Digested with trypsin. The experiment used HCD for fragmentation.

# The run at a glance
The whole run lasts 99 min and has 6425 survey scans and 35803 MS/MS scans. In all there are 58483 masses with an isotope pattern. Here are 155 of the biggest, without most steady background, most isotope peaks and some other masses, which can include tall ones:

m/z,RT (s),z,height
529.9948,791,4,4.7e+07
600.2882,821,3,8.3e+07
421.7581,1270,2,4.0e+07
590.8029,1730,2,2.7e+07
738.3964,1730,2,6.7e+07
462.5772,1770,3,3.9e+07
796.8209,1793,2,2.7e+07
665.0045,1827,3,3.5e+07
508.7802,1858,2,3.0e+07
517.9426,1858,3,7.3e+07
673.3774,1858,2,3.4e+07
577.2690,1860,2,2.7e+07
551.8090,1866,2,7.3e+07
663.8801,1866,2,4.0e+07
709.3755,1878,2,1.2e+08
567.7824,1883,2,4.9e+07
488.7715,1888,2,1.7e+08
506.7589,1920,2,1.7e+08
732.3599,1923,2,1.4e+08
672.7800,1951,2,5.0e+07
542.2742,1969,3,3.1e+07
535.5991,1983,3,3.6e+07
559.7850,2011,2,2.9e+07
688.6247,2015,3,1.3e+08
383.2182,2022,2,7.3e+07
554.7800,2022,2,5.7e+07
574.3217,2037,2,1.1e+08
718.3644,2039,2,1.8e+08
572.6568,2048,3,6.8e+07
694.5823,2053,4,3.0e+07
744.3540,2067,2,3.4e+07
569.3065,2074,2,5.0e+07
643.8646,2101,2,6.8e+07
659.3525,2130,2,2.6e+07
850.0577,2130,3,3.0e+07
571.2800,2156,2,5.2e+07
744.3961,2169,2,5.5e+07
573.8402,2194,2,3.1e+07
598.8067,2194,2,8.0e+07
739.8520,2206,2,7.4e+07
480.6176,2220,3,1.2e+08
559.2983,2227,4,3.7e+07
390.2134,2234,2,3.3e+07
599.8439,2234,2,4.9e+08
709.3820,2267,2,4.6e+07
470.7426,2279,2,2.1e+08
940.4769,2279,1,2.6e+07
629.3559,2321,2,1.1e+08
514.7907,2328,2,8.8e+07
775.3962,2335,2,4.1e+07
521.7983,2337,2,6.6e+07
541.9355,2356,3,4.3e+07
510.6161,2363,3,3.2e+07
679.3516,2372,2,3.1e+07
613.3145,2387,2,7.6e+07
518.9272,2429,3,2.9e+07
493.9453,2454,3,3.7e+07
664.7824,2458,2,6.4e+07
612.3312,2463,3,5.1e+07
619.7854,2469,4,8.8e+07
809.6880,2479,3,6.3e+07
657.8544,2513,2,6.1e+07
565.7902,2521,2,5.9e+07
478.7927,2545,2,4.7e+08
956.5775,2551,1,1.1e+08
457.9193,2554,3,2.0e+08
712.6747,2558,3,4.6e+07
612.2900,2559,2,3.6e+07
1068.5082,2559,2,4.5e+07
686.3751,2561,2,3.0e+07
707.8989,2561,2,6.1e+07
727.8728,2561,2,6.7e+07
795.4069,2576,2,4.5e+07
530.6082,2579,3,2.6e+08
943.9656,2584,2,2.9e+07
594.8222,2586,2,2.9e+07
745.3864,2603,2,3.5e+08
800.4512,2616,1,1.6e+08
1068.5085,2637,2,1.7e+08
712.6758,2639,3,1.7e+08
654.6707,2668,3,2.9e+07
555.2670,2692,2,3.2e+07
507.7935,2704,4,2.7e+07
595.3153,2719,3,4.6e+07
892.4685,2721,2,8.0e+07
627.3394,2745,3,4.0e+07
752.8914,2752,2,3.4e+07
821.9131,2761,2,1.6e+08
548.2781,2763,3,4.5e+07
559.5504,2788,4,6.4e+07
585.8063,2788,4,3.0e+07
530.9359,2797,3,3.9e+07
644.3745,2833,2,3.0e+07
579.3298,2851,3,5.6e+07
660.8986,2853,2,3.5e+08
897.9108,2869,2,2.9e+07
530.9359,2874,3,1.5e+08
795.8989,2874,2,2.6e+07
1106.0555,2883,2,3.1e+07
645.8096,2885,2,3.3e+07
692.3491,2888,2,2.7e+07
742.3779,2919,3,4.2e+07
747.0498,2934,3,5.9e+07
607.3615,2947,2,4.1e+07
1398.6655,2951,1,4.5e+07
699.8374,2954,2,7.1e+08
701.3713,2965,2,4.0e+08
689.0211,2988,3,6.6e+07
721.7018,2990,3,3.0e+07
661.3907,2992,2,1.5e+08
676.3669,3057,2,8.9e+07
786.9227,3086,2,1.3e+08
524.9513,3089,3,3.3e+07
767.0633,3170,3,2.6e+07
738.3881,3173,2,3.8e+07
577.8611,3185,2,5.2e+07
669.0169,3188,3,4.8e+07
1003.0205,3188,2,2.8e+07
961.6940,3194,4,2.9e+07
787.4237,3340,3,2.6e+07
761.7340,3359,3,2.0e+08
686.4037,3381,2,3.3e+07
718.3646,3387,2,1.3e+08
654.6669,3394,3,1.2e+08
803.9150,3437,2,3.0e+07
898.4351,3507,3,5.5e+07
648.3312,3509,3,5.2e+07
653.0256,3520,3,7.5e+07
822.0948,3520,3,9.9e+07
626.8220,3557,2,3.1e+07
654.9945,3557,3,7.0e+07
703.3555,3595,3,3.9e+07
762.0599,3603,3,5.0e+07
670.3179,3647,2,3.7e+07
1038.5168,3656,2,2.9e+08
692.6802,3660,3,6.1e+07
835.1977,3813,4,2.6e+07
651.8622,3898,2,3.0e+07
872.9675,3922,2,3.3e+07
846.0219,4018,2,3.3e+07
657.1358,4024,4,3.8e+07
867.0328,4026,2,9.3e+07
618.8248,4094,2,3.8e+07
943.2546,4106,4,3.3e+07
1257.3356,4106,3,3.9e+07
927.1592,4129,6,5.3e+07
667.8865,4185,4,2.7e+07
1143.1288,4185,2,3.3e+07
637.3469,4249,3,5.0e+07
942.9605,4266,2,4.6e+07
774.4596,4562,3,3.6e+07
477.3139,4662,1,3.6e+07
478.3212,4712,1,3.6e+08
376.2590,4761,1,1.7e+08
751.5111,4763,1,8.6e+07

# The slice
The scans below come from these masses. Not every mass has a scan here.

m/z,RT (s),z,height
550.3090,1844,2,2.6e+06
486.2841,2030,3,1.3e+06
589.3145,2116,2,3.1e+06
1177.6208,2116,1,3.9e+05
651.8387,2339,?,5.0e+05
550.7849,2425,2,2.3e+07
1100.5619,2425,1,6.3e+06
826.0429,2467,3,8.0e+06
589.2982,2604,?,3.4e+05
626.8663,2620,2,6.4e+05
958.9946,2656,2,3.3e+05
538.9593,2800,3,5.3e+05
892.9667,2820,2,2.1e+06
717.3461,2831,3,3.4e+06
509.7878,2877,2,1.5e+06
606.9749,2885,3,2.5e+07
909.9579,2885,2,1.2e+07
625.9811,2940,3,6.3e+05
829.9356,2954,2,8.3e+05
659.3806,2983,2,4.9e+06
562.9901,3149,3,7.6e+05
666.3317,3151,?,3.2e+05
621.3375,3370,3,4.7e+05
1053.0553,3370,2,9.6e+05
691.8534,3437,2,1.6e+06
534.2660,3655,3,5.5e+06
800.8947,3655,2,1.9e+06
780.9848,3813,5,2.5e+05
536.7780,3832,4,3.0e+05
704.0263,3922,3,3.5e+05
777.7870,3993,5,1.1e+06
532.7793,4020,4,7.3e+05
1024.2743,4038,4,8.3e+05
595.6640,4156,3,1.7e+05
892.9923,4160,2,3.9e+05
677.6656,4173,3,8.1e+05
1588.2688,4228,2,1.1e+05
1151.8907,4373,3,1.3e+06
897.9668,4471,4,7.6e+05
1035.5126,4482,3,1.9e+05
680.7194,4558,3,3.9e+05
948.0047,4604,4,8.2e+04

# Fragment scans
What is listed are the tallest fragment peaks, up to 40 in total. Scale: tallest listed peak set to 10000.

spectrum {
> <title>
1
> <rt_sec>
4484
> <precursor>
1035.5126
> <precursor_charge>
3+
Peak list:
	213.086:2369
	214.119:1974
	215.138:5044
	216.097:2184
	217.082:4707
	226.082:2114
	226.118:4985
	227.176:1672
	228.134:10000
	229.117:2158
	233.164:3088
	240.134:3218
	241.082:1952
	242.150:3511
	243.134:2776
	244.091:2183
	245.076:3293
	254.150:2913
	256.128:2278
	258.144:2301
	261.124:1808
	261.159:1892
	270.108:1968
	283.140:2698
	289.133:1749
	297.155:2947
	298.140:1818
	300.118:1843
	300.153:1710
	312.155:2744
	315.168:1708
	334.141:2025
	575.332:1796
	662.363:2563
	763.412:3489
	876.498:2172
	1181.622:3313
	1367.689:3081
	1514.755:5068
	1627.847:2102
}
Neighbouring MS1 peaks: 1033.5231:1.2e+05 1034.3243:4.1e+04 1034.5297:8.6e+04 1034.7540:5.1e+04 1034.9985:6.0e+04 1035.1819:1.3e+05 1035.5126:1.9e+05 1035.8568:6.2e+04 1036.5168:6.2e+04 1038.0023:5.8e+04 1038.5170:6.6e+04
Peak annotations: 228.134 [b2]; 240.134 [SAV-18 internal]; 258.144 [SAV internal]; 289.133 [y2-17]; 297.155 [b3-18]; 298.140 [b3-17]; 315.168 [b3]; 334.141 [FGE internal]; 575.332 [y5]; 662.363 [y6]; 763.412 [y7]; 876.498 [y8]; 1181.622 [y11]; 1367.689 [y13]; 1514.755 [y14]; 1627.847 [y15]
ID: NLSETTTDDELKQIFGEFGTITSAVVMR selected as M+2
Chance of being right: 0.55
Close rivals: NLSETTTDDELKQ(+0.98)IFGEFGTITSAVVMR selected as M+1, 0.35
Deamidation and a 13C precursor both add about 1 Da.

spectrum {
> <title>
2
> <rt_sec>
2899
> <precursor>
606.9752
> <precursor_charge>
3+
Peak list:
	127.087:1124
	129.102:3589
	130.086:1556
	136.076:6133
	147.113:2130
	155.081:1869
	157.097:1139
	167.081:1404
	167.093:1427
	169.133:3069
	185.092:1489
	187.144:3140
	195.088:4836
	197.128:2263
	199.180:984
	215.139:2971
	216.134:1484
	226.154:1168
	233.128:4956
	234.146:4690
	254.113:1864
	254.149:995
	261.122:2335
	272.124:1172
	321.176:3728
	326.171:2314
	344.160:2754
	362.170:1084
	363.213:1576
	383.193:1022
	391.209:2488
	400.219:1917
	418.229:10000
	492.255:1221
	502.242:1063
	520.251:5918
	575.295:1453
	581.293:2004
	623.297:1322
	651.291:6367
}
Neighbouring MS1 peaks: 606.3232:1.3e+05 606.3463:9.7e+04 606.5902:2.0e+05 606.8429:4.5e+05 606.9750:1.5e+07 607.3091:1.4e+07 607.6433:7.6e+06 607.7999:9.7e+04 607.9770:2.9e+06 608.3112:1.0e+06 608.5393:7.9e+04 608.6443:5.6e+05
Peak annotations: 127.087 [GP-28 internal]; 129.102 [y1-18]; 130.086 [y1-17]; 136.076 [Imm-Y]; 147.113 [y1]; 155.081 [GP internal]; 157.097 [PS-28 internal]; 167.081 [PS-18 internal]; 167.093 [a2]; 169.133 [PV-28 internal]; 185.092 [PS internal]; 187.144 [TL-28 internal]; 195.088 [b2]; 197.128 [PV internal]; 215.139 [TL internal]; 216.134 [y2-18]; 233.128 [PY-28 internal]; 234.146 [y2]; 254.113 [PSS-18 internal]; 254.149 [GPV internal]; 261.122 [PY internal]; 272.124 [PSS internal]; 321.176 [y3]; 326.171 [PVE internal]; 344.160 [PYT-18 internal]; 362.170 [PYT internal]; 363.213 [a4]; 383.193 [GPVE internal]; 391.209 [b4]; 400.219 [y4-18]; 418.229 [y4]; 492.255 [a5]; 502.242 [b5-18]; 520.251 [b5]; 581.293 [y5]; 623.297 [a6]; 651.291 [b6]
ID: HGPVEMPYTLLYPSSK
Chance of being right: 0.99
Close rivals: nothing close

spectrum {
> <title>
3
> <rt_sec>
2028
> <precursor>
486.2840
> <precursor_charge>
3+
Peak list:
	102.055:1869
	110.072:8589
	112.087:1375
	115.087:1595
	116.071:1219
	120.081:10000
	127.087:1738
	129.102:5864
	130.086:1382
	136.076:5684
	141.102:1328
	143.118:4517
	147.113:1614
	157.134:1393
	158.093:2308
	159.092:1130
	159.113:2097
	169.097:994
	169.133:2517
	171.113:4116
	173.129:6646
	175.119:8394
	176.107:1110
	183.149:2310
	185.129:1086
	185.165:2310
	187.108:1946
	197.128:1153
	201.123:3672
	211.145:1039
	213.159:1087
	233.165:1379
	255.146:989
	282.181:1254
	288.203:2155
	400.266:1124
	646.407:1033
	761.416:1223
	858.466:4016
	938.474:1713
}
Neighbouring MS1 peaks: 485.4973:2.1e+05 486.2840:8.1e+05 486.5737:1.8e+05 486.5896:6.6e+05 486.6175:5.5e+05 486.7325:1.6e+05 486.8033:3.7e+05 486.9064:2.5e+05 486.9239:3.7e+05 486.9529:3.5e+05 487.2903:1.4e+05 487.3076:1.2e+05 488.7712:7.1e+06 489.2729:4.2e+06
Peak annotations: 102.055 [Imm-E]; 112.087 [Imm-R-17]; 158.093 [y1-17]; 159.113 [a2]; 169.097 [b2-18]; 175.119 [y1]; 187.108 [b2]; 282.181 [b3-18]; 288.203 [y2]; 761.416 [y6]; 858.466 [y7]
ID: VSLVSIPSKEELR
Chance of being right: 0.90
Close rivals: nothing close

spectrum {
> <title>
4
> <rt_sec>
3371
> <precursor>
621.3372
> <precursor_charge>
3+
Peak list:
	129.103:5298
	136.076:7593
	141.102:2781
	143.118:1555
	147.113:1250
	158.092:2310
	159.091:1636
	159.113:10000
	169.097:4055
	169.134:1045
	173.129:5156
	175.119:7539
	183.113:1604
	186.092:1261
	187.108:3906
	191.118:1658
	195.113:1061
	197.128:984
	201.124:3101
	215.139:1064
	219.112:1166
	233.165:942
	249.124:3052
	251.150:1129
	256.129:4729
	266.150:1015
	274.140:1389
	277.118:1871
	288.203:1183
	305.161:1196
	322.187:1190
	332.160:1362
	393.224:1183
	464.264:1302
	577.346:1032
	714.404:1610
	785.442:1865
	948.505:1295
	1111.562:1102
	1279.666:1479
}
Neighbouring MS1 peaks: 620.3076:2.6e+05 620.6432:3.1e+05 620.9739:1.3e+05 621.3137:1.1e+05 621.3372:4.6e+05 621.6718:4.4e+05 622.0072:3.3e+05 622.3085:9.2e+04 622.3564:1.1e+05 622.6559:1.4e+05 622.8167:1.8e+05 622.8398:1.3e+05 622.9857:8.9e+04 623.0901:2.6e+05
Peak annotations: 136.076 [Imm-Y]; 158.092 [y1-17]; 159.113 [a2]; 169.097 [b2-18]; 169.134 [VP-28 internal]; 173.129 [SI-28 internal]; 175.119 [y1]; 183.113 [SI-18 internal]; 187.108 [b2]; 191.118 [AF-28 internal]; 195.113 [PP internal]; 197.128 [VP internal]; 201.124 [SI internal]; 219.112 [AF internal]; 251.150 [HL internal]; 256.129 [b3-18]; 266.150 [PPA internal]; 274.140 [b3]; 305.161 [y2-17]; 322.187 [y2]; 332.160 [PAY internal]; 393.224 [y3]; 464.264 [y4]; 577.346 [y5]; 714.404 [y6]; 785.442 [y7]; 948.505 [y8]; 1111.562 [y9]; 1279.666 [y11]
ID: SVSIVPPAYYAHLAAFR
Chance of being right: 0.99
Close rivals: nothing close

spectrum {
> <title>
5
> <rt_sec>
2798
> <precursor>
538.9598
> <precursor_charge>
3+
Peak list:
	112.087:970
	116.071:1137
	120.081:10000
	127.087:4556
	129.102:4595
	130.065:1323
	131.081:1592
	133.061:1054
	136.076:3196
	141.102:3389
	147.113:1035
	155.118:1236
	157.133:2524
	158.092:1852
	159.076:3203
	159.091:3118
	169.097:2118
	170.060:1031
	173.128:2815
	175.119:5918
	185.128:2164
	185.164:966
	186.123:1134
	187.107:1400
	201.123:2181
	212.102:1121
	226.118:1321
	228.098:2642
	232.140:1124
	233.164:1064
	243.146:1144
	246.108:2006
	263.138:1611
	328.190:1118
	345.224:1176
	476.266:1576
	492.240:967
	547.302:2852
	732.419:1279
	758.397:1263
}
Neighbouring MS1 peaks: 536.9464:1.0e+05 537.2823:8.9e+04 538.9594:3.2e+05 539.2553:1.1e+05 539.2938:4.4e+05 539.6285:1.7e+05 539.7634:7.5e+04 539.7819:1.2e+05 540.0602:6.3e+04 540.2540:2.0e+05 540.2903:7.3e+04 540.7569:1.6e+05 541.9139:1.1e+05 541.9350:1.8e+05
Peak annotations: 112.087 [Imm-R-17]; 131.081 [a2]; 158.092 [y1-17]; 159.076 [b2]; 175.119 [y1]; 226.118 [PAG internal]; 228.098 [b3-18]; 232.140 [y2]; 246.108 [b3]; 345.224 [y3]; 476.266 [y4]; 547.302 [y5]; 758.397 [y7-17]
ID: TGSIVDVPAGK(+43.01)AMLGR
Chance of being right: 0.30
Close rivals: nothing close

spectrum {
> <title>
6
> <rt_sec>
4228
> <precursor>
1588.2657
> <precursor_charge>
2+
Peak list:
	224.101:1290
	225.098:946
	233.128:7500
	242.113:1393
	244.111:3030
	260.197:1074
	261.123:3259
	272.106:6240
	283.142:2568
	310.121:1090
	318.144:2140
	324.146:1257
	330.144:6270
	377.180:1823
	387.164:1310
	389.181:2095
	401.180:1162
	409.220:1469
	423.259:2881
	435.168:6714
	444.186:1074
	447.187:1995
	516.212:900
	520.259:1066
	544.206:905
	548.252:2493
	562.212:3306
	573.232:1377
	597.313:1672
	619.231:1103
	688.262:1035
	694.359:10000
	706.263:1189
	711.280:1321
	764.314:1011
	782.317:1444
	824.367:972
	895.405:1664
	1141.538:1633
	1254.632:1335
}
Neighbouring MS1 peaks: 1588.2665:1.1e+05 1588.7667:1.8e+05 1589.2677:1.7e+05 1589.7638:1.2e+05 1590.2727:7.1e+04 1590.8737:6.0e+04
Peak annotations: 260.197 [y2]; 283.142 [a2]; 423.259 [y3]; 597.313 [y4]; 694.359 [y5]
ID: YFSGPYGEDVIFVANDWHSALIPC(+71.04)YLK
Chance of being right: 0.35
Close rivals: nothing close

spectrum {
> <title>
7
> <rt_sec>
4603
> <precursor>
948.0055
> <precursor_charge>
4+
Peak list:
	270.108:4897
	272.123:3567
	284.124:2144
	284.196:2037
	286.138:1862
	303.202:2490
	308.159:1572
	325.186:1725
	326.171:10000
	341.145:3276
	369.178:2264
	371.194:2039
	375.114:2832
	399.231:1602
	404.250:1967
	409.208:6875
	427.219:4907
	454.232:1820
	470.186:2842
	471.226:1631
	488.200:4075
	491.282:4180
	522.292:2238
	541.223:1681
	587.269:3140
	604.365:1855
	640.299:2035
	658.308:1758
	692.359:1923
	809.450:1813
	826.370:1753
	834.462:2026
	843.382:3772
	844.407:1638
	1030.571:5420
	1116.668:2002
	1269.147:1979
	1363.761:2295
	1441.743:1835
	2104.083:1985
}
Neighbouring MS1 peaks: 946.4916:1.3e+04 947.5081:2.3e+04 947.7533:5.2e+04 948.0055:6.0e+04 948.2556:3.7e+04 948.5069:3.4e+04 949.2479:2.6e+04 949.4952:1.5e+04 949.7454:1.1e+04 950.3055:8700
Peak annotations: 272.123 [b3]; 284.196 [AVL internal]; 286.138 [DVA internal]; 303.202 [y3]; 308.159 [PVE-18 internal]; 326.171 [PVE internal]; 371.194 [LGAE internal]; 375.114 [DGSD internal]; 404.250 [y4]; 427.219 [PVET internal]; 470.186 [b5-18]; 488.200 [b5]; 491.282 [y5]; 587.269 [b6]; 604.365 [y6]; 640.299 [b7-18]; 658.308 [b7]; 826.370 [b9-17]; 834.462 [y8]; 843.382 [b9]; 1030.571 [y10]; 1363.761 [y13]
ID: AEATDVANAVLDGSDAILLGAETLIGLYPVETISTVGK selected as M+2
Chance of being right: 0.90
Close rivals: nothing close

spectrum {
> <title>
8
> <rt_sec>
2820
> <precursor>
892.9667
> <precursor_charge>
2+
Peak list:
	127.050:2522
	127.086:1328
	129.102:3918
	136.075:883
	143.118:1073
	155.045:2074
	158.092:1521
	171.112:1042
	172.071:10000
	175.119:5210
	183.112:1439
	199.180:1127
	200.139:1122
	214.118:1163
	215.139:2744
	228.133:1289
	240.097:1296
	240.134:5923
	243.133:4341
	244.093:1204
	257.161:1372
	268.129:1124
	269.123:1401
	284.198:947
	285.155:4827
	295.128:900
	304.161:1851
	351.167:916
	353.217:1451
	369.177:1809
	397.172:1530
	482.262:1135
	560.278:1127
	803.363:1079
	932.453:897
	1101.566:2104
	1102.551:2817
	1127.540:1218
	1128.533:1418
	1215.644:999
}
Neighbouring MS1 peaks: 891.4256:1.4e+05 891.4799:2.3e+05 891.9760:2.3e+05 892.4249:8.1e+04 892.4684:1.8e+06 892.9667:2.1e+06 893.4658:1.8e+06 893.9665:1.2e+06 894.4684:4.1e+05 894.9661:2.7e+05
Peak annotations: none
ID: no peptide assigned

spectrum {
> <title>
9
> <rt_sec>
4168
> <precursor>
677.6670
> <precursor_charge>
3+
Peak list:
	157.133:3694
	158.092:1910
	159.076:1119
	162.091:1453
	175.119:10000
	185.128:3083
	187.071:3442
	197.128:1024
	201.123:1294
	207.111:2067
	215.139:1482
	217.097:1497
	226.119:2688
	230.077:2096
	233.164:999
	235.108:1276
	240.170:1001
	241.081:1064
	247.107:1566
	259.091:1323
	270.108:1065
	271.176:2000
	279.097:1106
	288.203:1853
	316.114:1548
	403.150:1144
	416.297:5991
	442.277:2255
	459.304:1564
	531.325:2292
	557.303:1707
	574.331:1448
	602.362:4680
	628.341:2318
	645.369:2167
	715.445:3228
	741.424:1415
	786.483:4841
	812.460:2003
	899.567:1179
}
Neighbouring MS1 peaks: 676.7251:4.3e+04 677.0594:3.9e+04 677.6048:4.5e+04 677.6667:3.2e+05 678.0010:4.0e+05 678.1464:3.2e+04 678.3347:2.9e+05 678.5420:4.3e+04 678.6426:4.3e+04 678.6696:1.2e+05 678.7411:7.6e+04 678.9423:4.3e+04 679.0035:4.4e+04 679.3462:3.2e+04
Peak annotations: none
ID: none found

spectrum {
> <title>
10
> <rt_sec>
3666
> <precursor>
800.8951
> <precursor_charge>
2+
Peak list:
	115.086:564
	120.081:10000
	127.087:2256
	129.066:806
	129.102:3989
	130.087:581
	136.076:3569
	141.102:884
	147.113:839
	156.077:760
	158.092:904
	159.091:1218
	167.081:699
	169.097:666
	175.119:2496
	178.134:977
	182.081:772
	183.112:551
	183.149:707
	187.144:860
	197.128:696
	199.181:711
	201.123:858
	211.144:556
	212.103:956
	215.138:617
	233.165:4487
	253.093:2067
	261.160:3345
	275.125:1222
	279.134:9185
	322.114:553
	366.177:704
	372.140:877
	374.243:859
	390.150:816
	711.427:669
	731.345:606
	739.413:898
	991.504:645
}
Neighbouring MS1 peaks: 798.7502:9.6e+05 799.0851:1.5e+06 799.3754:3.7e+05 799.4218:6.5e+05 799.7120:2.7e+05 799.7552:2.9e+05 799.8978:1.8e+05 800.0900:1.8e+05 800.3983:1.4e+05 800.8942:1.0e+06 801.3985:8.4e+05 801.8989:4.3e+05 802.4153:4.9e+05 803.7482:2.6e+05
Peak annotations: 120.081 [Imm-F]; 136.076 [Imm-Y]; 182.081 [y1]; 183.112 [SI-18 internal]; 201.123 [SI internal]; 233.165 [a2]; 253.093 [DH internal]; 261.160 [b2]; 275.125 [HH internal]; 279.134 [y2]; 366.177 [LDH internal]; 374.243 [b3]; 390.150 [DHH internal]; 739.413 [b6]; 991.504 [b8]
ID: LFLLDHHDSIMPY
Chance of being right: 0.90
Close rivals: LFILDHHDSLMPY, 0.10
Leucine and isoleucine cannot be told apart here.

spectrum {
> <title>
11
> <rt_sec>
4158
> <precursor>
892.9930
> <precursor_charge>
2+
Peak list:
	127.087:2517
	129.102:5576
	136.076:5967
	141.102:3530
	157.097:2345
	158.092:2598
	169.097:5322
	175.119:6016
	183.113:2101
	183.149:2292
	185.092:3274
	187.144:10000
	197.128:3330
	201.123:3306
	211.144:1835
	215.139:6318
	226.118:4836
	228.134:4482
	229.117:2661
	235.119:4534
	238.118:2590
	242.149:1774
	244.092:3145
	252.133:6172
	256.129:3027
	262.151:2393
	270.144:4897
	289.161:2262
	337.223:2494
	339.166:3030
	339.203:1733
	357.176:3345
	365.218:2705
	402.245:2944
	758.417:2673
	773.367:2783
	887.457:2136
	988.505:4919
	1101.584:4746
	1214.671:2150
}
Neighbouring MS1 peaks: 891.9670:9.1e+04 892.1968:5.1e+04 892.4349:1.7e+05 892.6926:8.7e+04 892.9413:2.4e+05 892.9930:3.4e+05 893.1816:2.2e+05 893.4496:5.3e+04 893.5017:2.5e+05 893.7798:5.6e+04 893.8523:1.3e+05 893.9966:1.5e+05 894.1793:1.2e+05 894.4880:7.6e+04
Peak annotations: 158.092 [y1-17]; 175.119 [y1]; 187.144 [a2]; 197.128 [b2-18]; 215.139 [b2]; 228.134 [IGG internal]; 238.118 [SPA-18 internal]; 252.133 [PAT-18 internal]; 256.129 [SPA internal]; 270.144 [PAT internal]; 289.161 [y3]; 339.166 [ELN-18 internal]; 357.176 [ELN internal]; 402.245 [y4]; 758.417 [y7]; 887.457 [y8]; 988.505 [y9]; 1101.584 [y10]; 1214.671 [y11]
ID: TLSPATLLTELNEIGGR
Chance of being right: 0.99
Close rivals: nothing close

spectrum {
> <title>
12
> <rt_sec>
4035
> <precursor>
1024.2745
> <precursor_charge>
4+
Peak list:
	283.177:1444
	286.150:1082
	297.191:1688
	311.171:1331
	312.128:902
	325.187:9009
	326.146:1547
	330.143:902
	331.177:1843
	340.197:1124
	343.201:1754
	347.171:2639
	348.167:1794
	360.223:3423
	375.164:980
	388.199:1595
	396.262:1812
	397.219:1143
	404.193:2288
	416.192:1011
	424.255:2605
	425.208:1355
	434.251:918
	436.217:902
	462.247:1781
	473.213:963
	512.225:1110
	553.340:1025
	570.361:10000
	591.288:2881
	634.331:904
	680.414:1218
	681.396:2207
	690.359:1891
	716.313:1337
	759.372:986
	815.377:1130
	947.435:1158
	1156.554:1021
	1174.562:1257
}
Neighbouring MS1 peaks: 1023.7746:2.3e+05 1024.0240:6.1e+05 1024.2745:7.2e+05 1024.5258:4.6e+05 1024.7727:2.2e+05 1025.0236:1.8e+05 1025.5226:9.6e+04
Peak annotations: none
ID: no peptide assigned

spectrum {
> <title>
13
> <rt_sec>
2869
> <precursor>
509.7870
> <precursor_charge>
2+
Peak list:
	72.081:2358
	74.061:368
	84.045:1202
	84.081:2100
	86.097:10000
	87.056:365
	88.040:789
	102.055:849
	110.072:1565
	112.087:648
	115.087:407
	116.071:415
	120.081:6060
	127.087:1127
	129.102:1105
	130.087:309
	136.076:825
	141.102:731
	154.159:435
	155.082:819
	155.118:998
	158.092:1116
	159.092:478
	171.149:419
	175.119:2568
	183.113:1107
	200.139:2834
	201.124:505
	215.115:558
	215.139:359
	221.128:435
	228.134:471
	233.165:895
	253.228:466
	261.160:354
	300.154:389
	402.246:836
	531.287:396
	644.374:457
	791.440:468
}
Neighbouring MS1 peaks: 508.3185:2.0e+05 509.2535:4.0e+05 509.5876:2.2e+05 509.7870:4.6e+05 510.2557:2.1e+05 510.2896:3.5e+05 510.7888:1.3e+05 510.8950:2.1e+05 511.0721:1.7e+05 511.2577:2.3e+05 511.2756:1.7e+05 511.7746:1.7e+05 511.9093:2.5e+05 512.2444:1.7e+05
Peak annotations: 84.045 [Imm-E-18]; 86.097 [Imm-L/I]; 87.056 [a1]; 102.055 [Imm-E]; 112.087 [Imm-R-17]; 120.081 [Imm-F]; 158.092 [y1-17]; 175.119 [y1]; 200.139 [a2]; 215.115 [y2-17]; 228.134 [b2]; 233.165 [LF-28 internal]; 261.160 [LF internal]; 300.154 [LEG internal]; 402.246 [y4]; 531.287 [y5]; 644.374 [y6]; 791.440 [y7]
ID: NLFLEGLGR
Chance of being right: 0.99
Close rivals: nothing close

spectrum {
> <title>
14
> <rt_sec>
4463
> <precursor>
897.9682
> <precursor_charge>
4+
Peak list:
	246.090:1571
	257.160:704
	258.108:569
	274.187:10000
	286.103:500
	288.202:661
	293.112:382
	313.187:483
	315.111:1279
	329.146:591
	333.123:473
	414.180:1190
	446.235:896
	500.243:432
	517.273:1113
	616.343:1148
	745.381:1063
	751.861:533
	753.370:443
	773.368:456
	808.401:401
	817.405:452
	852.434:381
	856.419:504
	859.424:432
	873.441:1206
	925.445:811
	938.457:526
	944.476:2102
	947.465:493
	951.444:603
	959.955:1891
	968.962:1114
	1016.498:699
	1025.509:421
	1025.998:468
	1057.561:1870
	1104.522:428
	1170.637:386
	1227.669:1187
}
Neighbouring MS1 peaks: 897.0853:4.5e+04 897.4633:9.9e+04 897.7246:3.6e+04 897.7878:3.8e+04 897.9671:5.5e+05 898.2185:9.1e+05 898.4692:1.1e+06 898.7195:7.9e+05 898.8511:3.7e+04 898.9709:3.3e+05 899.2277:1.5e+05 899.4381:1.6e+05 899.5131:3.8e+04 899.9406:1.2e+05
Peak annotations: 246.090 [b2]; 257.160 [y2-17]; 258.108 [QE internal]; 274.187 [y2]; 313.187 [IAQ internal]; 315.111 [b3-18]; 329.146 [AQE internal]; 333.123 [b3]; 414.180 [b4-18]; 446.235 [y4]; 500.243 [y5-17]; 517.273 [y5]; 616.343 [y6]; 745.381 [y7]; 751.861 [b14-18^2]; 753.370 [b7]; 808.401 [b15-18^2]; 817.405 [b15^2]; 852.434 [b8]; 856.419 [y8-17]; 859.424 [b16-17^2]; 873.441 [y8]; 925.445 [b17^2]; 944.476 [y9]; 959.955 [b18-18^2]; 968.962 [b18^2]; 1016.498 [b19-18^2]; 1025.509 [b19^2]; 1057.561 [y10]; 1104.522 [b10]; 1170.637 [y11]; 1227.669 [y12]
ID: NMSVIAHVDHGK(+43.01)STLTDSLVAAAGIIAQEVAGDVR
Chance of being right: 0.85
Close rivals: nothing close

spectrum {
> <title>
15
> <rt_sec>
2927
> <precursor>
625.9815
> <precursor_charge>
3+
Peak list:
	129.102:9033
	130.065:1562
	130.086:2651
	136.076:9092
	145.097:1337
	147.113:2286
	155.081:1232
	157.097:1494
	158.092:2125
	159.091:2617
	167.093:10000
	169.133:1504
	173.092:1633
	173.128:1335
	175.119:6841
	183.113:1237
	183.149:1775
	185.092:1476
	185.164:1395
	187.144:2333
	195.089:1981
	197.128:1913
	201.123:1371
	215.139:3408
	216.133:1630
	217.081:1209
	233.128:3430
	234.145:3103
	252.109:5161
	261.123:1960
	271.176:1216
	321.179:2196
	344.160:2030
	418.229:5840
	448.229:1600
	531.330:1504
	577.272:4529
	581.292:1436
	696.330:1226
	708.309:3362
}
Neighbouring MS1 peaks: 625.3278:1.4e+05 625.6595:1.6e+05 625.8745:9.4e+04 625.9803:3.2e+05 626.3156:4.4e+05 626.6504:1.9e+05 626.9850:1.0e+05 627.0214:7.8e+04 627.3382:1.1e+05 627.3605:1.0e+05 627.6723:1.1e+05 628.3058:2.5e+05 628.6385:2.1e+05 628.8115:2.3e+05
Against scan 2, this peptide measures about 57.02 Da heavier. Recurring here: that scan's y1, y2, y3, y4 and y5. Shifted by that mass: that scan's b2 to 252.109, b4 to 448.229, b5 to 577.272, b6 to 708.309.
Peak annotations: 129.102 [y1-18]; 130.086 [y1-17]; 136.076 [Imm-Y]; 147.113 [y1]; 155.081 [GP internal]; 157.097 [PS-28 internal]; 167.093 [a1]; 169.133 [PV-28 internal]; 185.092 [PS internal]; 187.144 [TL-28 internal]; 195.089 [b1]; 197.128 [PV internal]; 215.139 [TL internal]; 216.133 [y2-18]; 233.128 [PY-28 internal]; 234.145 [y2]; 252.109 [b2]; 261.123 [PY internal]; 321.179 [y3]; 418.229 [y4]; 448.229 [b4]; 577.272 [b5]; 581.292 [y5]; 708.309 [b6]
ID: (+57.02)-HGPVEMPYTLLYPSSK
Chance of being right: 0.75
Close rivals: H(+57.02)GPVEMPYTLLYPSSK, 0.10
Too few site-determining ions to place the modification firmly.

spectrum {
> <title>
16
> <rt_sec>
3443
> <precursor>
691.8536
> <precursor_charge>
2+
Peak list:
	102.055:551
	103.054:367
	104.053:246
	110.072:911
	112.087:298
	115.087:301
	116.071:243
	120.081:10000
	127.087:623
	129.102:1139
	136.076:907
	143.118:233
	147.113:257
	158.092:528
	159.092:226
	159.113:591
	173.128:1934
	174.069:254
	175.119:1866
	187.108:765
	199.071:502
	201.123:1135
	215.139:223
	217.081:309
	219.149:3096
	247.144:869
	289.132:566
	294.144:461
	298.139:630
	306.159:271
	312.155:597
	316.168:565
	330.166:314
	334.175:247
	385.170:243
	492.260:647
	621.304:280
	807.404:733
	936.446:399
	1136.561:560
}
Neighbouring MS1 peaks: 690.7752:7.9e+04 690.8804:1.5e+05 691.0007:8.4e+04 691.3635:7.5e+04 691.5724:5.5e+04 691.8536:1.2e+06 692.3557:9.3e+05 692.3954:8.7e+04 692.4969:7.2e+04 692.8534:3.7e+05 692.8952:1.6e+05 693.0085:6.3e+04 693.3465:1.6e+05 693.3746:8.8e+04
Peak annotations: 102.055 [Imm-E]; 104.053 [Imm-M]; 112.087 [Imm-R-17]; 120.081 [Imm-F]; 158.092 [y1-17]; 159.113 [VS-28 internal]; 173.128 [SL-28 internal]; 175.119 [y1]; 187.108 [VS internal]; 199.071 [ES-18 internal]; 201.123 [SL internal]; 217.081 [ES internal]; 219.149 [a2]; 247.144 [b2]; 289.132 [y2-17]; 306.159 [y2]; 312.155 [SLE-18 internal]; 316.168 [b3-18]; 330.166 [SLE internal]; 334.175 [b3]; 492.260 [y4]; 621.304 [y5]; 807.404 [y7]; 936.446 [y8]; 1136.561 [y10]
ID: FVSLESVESVMR
Chance of being right: 0.99
Close rivals: nothing close

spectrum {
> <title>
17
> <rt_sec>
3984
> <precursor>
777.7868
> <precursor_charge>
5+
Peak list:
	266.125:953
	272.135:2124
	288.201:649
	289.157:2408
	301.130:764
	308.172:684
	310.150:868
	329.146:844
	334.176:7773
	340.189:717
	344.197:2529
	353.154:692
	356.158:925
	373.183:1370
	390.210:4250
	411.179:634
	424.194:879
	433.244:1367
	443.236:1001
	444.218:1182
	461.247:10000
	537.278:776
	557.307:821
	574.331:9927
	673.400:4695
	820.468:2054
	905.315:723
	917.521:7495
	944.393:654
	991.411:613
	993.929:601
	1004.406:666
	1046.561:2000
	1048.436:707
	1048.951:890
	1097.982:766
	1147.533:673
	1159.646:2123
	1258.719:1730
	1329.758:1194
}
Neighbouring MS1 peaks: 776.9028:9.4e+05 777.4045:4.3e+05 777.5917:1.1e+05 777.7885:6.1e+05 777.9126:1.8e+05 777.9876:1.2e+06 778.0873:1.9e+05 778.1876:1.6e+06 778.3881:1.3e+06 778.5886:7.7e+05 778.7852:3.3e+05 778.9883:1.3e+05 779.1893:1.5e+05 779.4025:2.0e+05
Peak annotations: 266.125 [HQ internal]; 272.135 [y2-17]; 301.130 [YH internal]; 308.172 [HAV internal]; 310.150 [THA internal]; 329.146 [VND internal]; 334.176 [b3]; 340.189 [IEP internal]; 344.197 [PFV internal]; 373.183 [y3-17]; 390.210 [y3]; 411.179 [SHW internal]; 424.194 [NTHA internal]; 433.244 [b4]; 443.236 [y4-18]; 444.218 [y4-17]; 461.247 [y4]; 557.307 [y5-17]; 574.331 [y5]; 673.400 [y6]; 820.468 [y7]; 917.521 [y8]; 991.411 [b9-17]; 1046.561 [y9]; 1159.646 [y10]; 1258.719 [y11]; 1329.758 [y12]
ID: AYVVVNDSC(+57.02)YHQLMSHWLNTHAVIEPFVIATNR
Chance of being right: 0.90
Close rivals: nothing close

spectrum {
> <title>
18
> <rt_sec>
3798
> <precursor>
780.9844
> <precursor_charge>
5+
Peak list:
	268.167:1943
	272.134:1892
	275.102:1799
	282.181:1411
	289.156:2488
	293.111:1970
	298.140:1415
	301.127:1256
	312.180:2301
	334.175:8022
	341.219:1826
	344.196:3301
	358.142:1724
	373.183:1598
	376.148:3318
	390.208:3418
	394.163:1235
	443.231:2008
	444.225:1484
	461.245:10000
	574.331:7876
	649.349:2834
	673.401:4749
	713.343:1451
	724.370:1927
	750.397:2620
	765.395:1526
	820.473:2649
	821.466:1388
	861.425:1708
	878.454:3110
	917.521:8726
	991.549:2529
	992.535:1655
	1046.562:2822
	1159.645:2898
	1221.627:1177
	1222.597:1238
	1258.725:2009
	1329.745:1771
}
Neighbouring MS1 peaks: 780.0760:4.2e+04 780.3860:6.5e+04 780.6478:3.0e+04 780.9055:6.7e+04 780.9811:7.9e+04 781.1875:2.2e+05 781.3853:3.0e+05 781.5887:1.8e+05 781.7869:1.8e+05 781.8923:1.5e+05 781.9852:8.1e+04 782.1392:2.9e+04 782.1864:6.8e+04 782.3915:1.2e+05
Relative to scan 17, this peptide measures about 15.99 Da heavier. Recurring here: that scan's y5, y6, y7, y8, y9, y10, y11 and y12.
Peak annotations: 272.134 [y2-17]; 301.127 [YH internal]; 334.175 [b3]; 344.196 [PFV internal]; 373.183 [y3-17]; 390.208 [y3]; 443.231 [y4-18]; 444.225 [y4-17]; 461.245 [y4]; 574.331 [y5]; 673.401 [y6]; 820.473 [y7]; 917.521 [y8]; 1046.562 [y9]; 1159.645 [y10]; 1258.725 [y11]; 1329.745 [y12]
ID: AYVVVNDSC(+57.02)YHQLM(+15.99)SHWLNTHAVIEPFVIATNR
Chance of being right: 0.90
Close rivals: nothing close

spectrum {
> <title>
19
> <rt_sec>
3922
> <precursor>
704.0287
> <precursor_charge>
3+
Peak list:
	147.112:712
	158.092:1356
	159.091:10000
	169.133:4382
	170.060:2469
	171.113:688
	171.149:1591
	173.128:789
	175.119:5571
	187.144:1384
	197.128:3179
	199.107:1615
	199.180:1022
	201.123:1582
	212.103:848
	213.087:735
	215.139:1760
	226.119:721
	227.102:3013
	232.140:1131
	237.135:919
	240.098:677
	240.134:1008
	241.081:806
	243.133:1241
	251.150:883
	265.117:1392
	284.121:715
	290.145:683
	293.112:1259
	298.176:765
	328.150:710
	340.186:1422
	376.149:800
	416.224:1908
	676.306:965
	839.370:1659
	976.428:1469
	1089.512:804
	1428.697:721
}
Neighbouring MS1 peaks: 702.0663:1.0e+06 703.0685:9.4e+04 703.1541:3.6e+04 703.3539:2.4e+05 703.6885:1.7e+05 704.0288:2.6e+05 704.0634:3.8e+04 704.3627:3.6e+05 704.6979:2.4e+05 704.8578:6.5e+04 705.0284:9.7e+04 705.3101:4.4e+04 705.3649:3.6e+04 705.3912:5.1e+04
Peak annotations: 158.092 [y1-17]; 159.091 [Imm-W]; 171.149 [a2]; 175.119 [y1]; 284.121 [EGP internal]; 298.176 [PVT internal]; 328.150 [TPE internal]; 340.186 [PEI internal]; 416.224 [y4]; 676.306 [y6]; 839.370 [y7]; 976.428 [y8]; 1089.512 [y9]; 1428.697 [y12]
ID: VVWPVTPEILHYMEGPSR
Chance of being right: 0.90
Close rivals: nothing close

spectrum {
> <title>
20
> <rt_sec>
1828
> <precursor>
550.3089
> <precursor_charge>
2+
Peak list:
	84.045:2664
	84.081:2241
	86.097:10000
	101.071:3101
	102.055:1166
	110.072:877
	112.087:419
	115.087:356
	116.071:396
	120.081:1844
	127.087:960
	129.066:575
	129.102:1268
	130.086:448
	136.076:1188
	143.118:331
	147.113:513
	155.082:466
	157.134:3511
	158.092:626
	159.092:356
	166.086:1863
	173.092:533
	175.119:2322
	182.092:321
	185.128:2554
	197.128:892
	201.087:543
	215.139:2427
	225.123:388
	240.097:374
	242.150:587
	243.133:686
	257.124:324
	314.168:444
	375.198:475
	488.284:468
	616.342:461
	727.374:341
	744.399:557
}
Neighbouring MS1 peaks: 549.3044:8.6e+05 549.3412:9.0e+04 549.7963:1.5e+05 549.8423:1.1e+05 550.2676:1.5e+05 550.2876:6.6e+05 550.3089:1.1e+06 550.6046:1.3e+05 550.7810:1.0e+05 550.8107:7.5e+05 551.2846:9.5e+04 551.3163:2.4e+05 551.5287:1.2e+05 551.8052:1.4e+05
Peak annotations: 84.045 [Imm-E-18]; 86.097 [Imm-L/I]; 101.071 [Imm-Q]; 102.055 [a1]; 112.087 [Imm-R-17]; 158.092 [y1-17]; 175.119 [y1]; 215.139 [a2]; 225.123 [b2-18]; 243.133 [b2]; 314.168 [IAE internal]; 375.198 [y3]; 488.284 [y4]; 616.342 [y5]; 727.374 [y6-17]; 744.399 [y6]
ID: ELIQQIAER
Chance of being right: 0.99
Close rivals: nothing close

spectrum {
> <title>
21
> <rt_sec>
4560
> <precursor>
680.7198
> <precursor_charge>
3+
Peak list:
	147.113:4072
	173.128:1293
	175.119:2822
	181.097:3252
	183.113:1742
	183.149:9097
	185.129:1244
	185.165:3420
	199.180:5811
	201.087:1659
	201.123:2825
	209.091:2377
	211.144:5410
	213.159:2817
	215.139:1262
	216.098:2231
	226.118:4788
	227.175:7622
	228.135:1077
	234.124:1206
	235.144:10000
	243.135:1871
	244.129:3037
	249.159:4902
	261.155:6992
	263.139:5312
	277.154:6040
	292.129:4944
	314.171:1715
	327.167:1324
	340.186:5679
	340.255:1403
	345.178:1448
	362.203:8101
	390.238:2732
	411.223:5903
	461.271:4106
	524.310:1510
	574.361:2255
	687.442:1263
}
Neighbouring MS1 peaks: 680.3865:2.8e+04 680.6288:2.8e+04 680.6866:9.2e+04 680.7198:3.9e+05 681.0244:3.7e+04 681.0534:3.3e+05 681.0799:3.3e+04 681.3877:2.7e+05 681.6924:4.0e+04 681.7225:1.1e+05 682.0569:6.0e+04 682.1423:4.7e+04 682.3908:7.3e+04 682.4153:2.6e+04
Peak annotations: 147.113 [y1]; 235.144 [a2]; 244.129 [y2-17]; 261.155 [y2]; 263.139 [b2]; 314.171 [IEA internal]; 340.186 [PIE internal]; 345.178 [y3-17]; 362.203 [y3]; 390.238 [LYL internal]; 411.223 [PIEA internal]; 461.271 [y4]; 524.310 [PIEAL internal]; 574.361 [y5]; 687.442 [y6]
ID: YVYQPIEALYLLLVTNK
Chance of being right: 0.90
Close rivals: nothing close

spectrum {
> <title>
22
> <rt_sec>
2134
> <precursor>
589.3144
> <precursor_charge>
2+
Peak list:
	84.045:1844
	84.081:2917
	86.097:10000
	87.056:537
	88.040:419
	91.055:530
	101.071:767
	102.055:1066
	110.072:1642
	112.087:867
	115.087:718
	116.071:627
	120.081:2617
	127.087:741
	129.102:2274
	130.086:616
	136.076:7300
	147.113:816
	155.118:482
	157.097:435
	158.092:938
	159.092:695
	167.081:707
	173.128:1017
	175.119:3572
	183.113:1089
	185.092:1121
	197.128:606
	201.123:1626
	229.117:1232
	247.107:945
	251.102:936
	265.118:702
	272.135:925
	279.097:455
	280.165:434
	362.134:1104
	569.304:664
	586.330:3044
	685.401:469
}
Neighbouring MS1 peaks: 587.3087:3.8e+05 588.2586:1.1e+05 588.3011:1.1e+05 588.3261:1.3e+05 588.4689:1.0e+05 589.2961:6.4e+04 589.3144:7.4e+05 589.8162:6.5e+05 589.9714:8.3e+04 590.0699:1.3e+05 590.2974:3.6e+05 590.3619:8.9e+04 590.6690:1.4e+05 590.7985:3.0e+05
Peak annotations: 86.097 [Imm-L/I]; 87.056 [Imm-N]; 88.040 [Imm-D]; 112.087 [Imm-R-17]; 136.076 [Imm-Y]; 157.097 [PS-28 internal]; 158.092 [y1-17]; 167.081 [PS-18 internal]; 175.119 [y1]; 185.092 [PS internal]; 197.128 [VP internal]; 201.123 [a2]; 229.117 [b2]; 247.107 [YT-18 internal]; 251.102 [DY-28 internal]; 265.118 [YT internal]; 272.135 [y2-17]; 279.097 [DY internal]; 569.304 [y5-17]; 586.330 [y5]; 685.401 [y6]
ID: IDYTVPSINR
Chance of being right: 0.90
Close rivals: nothing close

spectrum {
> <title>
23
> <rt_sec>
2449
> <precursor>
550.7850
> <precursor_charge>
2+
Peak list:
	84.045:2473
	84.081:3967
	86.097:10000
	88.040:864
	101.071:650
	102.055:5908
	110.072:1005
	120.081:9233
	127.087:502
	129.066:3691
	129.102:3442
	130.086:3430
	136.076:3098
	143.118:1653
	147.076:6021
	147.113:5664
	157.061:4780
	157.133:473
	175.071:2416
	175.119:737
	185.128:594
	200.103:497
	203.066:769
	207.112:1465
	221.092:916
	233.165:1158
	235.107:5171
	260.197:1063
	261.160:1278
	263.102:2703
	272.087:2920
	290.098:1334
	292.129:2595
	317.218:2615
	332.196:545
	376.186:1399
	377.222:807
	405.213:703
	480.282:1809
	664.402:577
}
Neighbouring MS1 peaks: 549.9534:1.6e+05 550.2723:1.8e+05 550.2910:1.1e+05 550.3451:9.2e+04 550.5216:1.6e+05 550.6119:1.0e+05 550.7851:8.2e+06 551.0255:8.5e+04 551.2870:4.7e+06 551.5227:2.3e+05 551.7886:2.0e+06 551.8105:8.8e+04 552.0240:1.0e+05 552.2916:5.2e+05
Peak annotations: 84.081 [Imm-K-17]; 86.097 [Imm-L/I]; 88.040 [Imm-D]; 120.081 [Imm-F]; 129.102 [y1-18]; 130.086 [y1-17]; 136.076 [Imm-Y]; 147.076 [a2]; 147.113 [y1]; 157.061 [b2-18]; 157.133 [LA-28 internal]; 175.071 [b2]; 185.128 [LA internal]; 203.066 [SD internal]; 207.112 [AY-28 internal]; 221.092 [YG internal]; 233.165 [FL-28 internal]; 235.107 [AY internal]; 260.197 [y2]; 261.160 [FL internal]; 263.102 [DF internal]; 272.087 [b3-18]; 290.098 [b3]; 292.129 [AYG internal]; 317.218 [y3]; 332.196 [FLA internal]; 376.186 [DFL internal]; 405.213 [LAYG internal]; 480.282 [y4]; 664.402 [y6]
ID: SSDFLAYGIK
Chance of being right: 0.99
Close rivals: nothing close

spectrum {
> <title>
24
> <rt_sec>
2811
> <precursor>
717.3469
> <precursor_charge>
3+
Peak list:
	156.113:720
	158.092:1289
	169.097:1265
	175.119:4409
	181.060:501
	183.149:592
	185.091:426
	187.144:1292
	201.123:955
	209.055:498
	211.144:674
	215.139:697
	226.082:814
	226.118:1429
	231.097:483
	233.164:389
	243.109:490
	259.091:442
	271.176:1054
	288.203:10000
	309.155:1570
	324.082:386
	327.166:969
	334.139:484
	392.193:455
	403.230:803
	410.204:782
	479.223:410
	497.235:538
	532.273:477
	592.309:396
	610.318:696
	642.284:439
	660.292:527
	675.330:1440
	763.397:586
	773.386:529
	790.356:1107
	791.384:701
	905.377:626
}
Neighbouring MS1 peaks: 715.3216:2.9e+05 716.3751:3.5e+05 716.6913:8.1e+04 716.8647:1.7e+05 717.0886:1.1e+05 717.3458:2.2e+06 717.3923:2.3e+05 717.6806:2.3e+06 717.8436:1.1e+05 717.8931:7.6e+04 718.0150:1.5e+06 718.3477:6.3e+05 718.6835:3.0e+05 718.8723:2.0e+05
Peak annotations: 158.092 [y1-17]; 169.097 [PA internal]; 175.119 [y1]; 183.149 [a2]; 211.144 [b2]; 226.118 [PAG internal]; 231.097 [DE(+14.02)-28 internal]; 243.109 [NQ internal]; 259.091 [DE(+14.02) internal]; 271.176 [y2-17]; 288.203 [y2]; 327.166 [PAGT internal]; 403.230 [y3]; 532.273 [y4]; 610.318 [b7-18]; 675.330 [y5]; 773.386 [b8-18]; 790.356 [y6]; 905.377 [y7]
ID: IPAGTTSYLVNQDDE(+14.02)EDLR
Chance of being right: 0.45
Close rivals: LPAGTTSYLVNQDDE(+14.02)EDLR, 0.45
Leucine and isoleucine cannot be told apart here.

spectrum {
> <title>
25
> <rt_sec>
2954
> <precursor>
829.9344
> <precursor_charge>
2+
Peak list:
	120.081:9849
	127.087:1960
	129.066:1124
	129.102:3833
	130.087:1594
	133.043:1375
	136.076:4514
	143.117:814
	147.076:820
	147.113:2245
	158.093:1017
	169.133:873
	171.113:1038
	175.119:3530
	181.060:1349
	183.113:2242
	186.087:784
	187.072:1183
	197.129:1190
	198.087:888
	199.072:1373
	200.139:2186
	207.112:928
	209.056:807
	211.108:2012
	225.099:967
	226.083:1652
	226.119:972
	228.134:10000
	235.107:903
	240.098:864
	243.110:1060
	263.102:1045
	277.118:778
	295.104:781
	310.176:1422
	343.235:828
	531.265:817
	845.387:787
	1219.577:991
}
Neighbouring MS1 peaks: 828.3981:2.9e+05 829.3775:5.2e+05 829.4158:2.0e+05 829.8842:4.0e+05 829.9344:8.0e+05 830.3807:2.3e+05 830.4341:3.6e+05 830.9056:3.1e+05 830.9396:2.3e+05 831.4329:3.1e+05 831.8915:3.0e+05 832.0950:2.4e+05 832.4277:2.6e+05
Peak annotations: 120.081 [Imm-F]; 143.117 [GI-28 internal]; 158.093 [y1-17]; 171.113 [GI internal]; 175.119 [y1]; 186.087 [NA internal]; 200.139 [a2]; 211.108 [b2-17]; 228.134 [b2]; 243.110 [NQ internal]; 531.265 [y4]; 845.387 [y7]; 1219.577 [y11]
ID: LNLVGFGINAENNQR
Chance of being right: 0.70
Close rivals: nothing close

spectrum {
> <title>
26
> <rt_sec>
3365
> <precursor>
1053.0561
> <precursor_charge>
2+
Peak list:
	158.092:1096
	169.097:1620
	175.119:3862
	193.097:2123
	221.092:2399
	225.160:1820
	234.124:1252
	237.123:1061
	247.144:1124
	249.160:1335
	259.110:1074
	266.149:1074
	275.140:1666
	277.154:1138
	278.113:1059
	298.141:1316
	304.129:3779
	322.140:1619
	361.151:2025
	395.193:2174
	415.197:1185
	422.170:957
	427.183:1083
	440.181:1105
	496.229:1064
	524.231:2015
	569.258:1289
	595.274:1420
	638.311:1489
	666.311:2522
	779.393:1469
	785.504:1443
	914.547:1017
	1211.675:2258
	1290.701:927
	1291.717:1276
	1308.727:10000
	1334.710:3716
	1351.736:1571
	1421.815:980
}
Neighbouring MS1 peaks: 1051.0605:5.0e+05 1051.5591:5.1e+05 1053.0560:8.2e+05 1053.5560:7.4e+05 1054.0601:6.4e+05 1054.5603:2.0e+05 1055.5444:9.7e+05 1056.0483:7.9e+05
Peak annotations: none
ID: no peptide assigned

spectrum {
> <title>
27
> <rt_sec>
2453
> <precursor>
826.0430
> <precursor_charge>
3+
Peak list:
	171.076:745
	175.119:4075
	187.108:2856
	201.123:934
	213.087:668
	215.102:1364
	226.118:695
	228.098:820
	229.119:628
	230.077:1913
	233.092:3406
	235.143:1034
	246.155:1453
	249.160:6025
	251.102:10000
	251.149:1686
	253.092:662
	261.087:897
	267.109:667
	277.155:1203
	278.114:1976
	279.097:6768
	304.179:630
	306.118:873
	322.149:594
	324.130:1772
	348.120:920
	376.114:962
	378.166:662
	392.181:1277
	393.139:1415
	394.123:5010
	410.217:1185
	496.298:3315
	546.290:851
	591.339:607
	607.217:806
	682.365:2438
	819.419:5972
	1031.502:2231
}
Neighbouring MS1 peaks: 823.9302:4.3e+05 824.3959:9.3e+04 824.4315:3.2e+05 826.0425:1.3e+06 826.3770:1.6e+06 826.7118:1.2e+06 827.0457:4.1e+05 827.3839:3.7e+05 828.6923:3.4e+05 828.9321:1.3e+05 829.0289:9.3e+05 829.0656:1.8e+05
Peak annotations: none
ID: no peptide assigned

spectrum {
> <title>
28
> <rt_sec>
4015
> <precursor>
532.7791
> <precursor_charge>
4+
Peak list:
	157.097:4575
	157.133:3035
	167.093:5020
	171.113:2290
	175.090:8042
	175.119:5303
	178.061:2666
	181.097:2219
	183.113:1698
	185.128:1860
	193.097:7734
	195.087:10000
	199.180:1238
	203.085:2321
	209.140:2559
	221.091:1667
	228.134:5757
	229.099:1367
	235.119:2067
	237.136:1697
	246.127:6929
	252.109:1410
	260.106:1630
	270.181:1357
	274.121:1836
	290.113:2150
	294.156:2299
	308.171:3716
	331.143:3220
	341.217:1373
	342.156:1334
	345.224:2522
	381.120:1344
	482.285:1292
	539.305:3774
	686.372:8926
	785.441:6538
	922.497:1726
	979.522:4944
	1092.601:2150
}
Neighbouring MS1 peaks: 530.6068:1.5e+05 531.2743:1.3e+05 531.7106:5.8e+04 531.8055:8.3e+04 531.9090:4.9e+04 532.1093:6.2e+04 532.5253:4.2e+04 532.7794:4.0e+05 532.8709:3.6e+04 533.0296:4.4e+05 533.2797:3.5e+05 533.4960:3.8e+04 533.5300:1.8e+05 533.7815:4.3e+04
Peak annotations: 175.090 [a2]; 175.119 [y1]; 203.085 [b2]; 228.134 [GVA internal]; 252.109 [GHG internal]; 260.106 [b3]; 270.181 [LGV internal]; 294.156 [GHV internal]; 308.171 [y8^3]; 331.143 [C(+57.02)LG internal]; 341.217 [LGVA internal]; 342.156 [FGH internal]; 345.224 [y3]; 381.120 [GYC(+57.02) internal]; 482.285 [y4]; 539.305 [y5]; 686.372 [y6]; 785.441 [y7]; 922.497 [y8]; 979.522 [y9]; 1092.601 [y10]
ID: AMGYC(+57.02)LGVALLGHVFGHGIR
Chance of being right: 0.99
Close rivals: nothing close

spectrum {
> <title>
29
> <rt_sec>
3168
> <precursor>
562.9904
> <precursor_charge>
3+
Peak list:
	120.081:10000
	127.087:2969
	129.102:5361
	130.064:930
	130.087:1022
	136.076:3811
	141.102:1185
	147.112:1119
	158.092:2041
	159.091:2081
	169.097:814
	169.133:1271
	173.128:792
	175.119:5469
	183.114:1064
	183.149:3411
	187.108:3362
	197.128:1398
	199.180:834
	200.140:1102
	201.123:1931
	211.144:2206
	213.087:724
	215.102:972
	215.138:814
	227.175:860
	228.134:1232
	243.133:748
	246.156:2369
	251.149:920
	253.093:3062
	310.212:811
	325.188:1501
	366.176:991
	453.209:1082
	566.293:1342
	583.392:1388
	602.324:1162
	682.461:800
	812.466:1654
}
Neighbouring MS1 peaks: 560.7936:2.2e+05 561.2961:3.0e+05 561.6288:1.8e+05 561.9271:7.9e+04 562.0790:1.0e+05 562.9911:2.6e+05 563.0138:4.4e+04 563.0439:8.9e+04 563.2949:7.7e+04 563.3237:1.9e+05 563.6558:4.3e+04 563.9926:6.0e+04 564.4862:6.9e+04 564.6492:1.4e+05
Peak annotations: 158.092 [y1-17]; 173.128 [a2]; 175.119 [y1]; 183.114 [b2-18]; 201.123 [b2]; 246.156 [y2]; 310.212 [PVL internal]; 325.188 [PLN internal]; 366.176 [LHD internal]; 453.209 [SLHD internal]; 566.293 [b5]; 602.324 [y5]; 812.466 [y7]
ID: LSLHDPVLPLNIEAR
Chance of being right: 0.90
Close rivals: nothing close

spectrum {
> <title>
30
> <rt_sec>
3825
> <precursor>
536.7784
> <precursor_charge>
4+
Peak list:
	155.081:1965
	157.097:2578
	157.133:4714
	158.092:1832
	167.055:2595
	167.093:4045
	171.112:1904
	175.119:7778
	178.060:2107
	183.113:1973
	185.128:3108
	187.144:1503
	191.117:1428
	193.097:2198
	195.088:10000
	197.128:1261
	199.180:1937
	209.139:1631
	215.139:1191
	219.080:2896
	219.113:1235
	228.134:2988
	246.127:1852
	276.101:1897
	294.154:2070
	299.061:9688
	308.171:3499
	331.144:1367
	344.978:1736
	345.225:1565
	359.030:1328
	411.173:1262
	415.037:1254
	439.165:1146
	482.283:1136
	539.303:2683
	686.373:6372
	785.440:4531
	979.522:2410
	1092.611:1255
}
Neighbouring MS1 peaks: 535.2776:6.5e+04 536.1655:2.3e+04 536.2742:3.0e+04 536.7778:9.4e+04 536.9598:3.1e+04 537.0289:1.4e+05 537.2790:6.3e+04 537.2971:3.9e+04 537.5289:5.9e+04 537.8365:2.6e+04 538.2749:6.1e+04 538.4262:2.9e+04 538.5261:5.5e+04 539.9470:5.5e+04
Relative to scan 28, the neutral mass is about 16.00 Da heavier. The peaks in common include scan 28's y3, y4, y5, y6, y7, y8^3, y9 and y10. Moved by the same mass: scan 28's b2 to 219.080, b3 to 276.101.
Peak annotations: 155.081 [b2-64]; 158.092 [y1-17]; 175.119 [y1]; 219.080 [b2]; 228.134 [GVA internal]; 276.101 [b3]; 294.154 [GHV internal]; 308.171 [y8^3]; 331.144 [C(+57.02)LG internal]; 345.225 [y3]; 411.173 [a4]; 439.165 [b4]; 482.283 [y4]; 539.303 [y5]; 686.373 [y6]; 785.440 [y7]; 979.522 [y9]; 1092.611 [y10]
ID: AM(+15.99)GYC(+57.02)LGVALLGHVFGHGIR
Chance of being right: 0.99
Close rivals: nothing close

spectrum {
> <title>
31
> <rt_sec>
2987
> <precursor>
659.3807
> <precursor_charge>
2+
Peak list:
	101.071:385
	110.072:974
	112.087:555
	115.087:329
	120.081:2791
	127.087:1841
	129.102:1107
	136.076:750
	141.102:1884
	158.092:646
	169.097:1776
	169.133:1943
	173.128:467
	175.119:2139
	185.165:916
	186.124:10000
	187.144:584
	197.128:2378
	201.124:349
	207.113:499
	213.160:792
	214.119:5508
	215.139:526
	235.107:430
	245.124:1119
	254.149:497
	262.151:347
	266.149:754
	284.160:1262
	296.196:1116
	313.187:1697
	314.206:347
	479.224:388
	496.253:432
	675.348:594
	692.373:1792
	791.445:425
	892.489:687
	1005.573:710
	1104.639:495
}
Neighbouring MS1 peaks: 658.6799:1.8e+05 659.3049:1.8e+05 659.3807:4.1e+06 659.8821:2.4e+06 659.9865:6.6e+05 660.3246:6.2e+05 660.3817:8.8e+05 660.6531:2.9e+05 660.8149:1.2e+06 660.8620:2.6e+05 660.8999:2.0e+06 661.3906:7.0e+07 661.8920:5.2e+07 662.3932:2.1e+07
Peak annotations: 112.087 [Imm-R-17]; 120.081 [Imm-F]; 158.092 [y1-17]; 169.133 [VP-28 internal]; 173.128 [TV-28 internal]; 175.119 [y1]; 185.165 [VL-28 internal]; 186.124 [a2]; 187.144 [LT-28 internal]; 197.128 [VP internal]; 201.124 [TV internal]; 207.113 [SF-28 internal]; 213.160 [VL internal]; 214.119 [b2]; 215.139 [LT internal]; 235.107 [SF internal]; 245.124 [y2-17]; 262.151 [y2]; 266.149 [PVS-18 internal]; 284.160 [PVS internal]; 296.196 [VPV internal]; 313.187 [b3]; 314.206 [VLT internal]; 479.224 [y4-17]; 496.253 [y4]; 675.348 [y6-17]; 692.373 [y6]; 791.445 [y7]; 892.489 [y8]; 1005.573 [y9]; 1104.639 [y10]
ID: NVVLTVPVSFSR
Chance of being right: 0.99
Close rivals: nothing close

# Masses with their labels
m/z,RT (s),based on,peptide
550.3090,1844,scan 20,ELIQQIAER
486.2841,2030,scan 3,VSLVSIPSKEELR
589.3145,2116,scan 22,IDYTVPSINR
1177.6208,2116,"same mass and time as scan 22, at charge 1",IDYTVPSINR
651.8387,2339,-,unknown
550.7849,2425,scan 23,SSDFLAYGIK
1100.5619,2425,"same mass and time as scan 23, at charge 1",SSDFLAYGIK
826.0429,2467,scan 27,unknown
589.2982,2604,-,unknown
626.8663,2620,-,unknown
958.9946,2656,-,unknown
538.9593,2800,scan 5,TGSIVDVPAGK(+43.01)AMLGR (only a guess)
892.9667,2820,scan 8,unknown
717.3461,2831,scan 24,IPAGTTSYLVNQDDE(+14.02)EDLR (I or L uncertain)
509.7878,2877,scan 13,NLFLEGLGR
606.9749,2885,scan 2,HGPVEMPYTLLYPSSK
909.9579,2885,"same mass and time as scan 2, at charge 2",HGPVEMPYTLLYPSSK
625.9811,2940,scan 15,(+57.02)-HGPVEMPYTLLYPSSK (site uncertain)
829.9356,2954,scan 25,LNLVGFGINAENNQR (uncertain)
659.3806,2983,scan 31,NVVLTVPVSFSR
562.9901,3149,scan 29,LSLHDPVLPLNIEAR
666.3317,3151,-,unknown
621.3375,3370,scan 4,SVSIVPPAYYAHLAAFR
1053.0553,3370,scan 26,unknown
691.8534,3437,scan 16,FVSLESVESVMR
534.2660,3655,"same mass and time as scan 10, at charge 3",LFLLDHHDSIMPY
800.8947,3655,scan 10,LFLLDHHDSIMPY
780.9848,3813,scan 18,AYVVVNDSC(+57.02)YHQLM(+15.99)SHWLNTHAVIEPFVIATNR
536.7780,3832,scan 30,AM(+15.99)GYC(+57.02)LGVALLGHVFGHGIR
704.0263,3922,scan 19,VVWPVTPEILHYMEGPSR
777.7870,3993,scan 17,AYVVVNDSC(+57.02)YHQLMSHWLNTHAVIEPFVIATNR
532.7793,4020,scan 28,AMGYC(+57.02)LGVALLGHVFGHGIR
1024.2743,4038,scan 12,unknown
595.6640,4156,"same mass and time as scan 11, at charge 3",TLSPATLLTELNEIGGR
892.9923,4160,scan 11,TLSPATLLTELNEIGGR
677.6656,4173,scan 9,unknown
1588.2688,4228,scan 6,YFSGPYGEDVIFVANDWHSALIPC(+71.04)YLK (only a guess)
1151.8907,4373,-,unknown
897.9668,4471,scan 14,NMSVIAHVDHGK(+43.01)STLTDSLVAAAGIIAQEVAGDVR
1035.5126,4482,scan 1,NLSETTTDDELKQIFGEFGTITSAVVMR selected as M+2 (uncertain)
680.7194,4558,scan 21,YVYQPIEALYLLLVTNK
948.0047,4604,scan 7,AEATDVANAVLDGSDAILLGAETLIGLYPVETISTVGK selected as M+2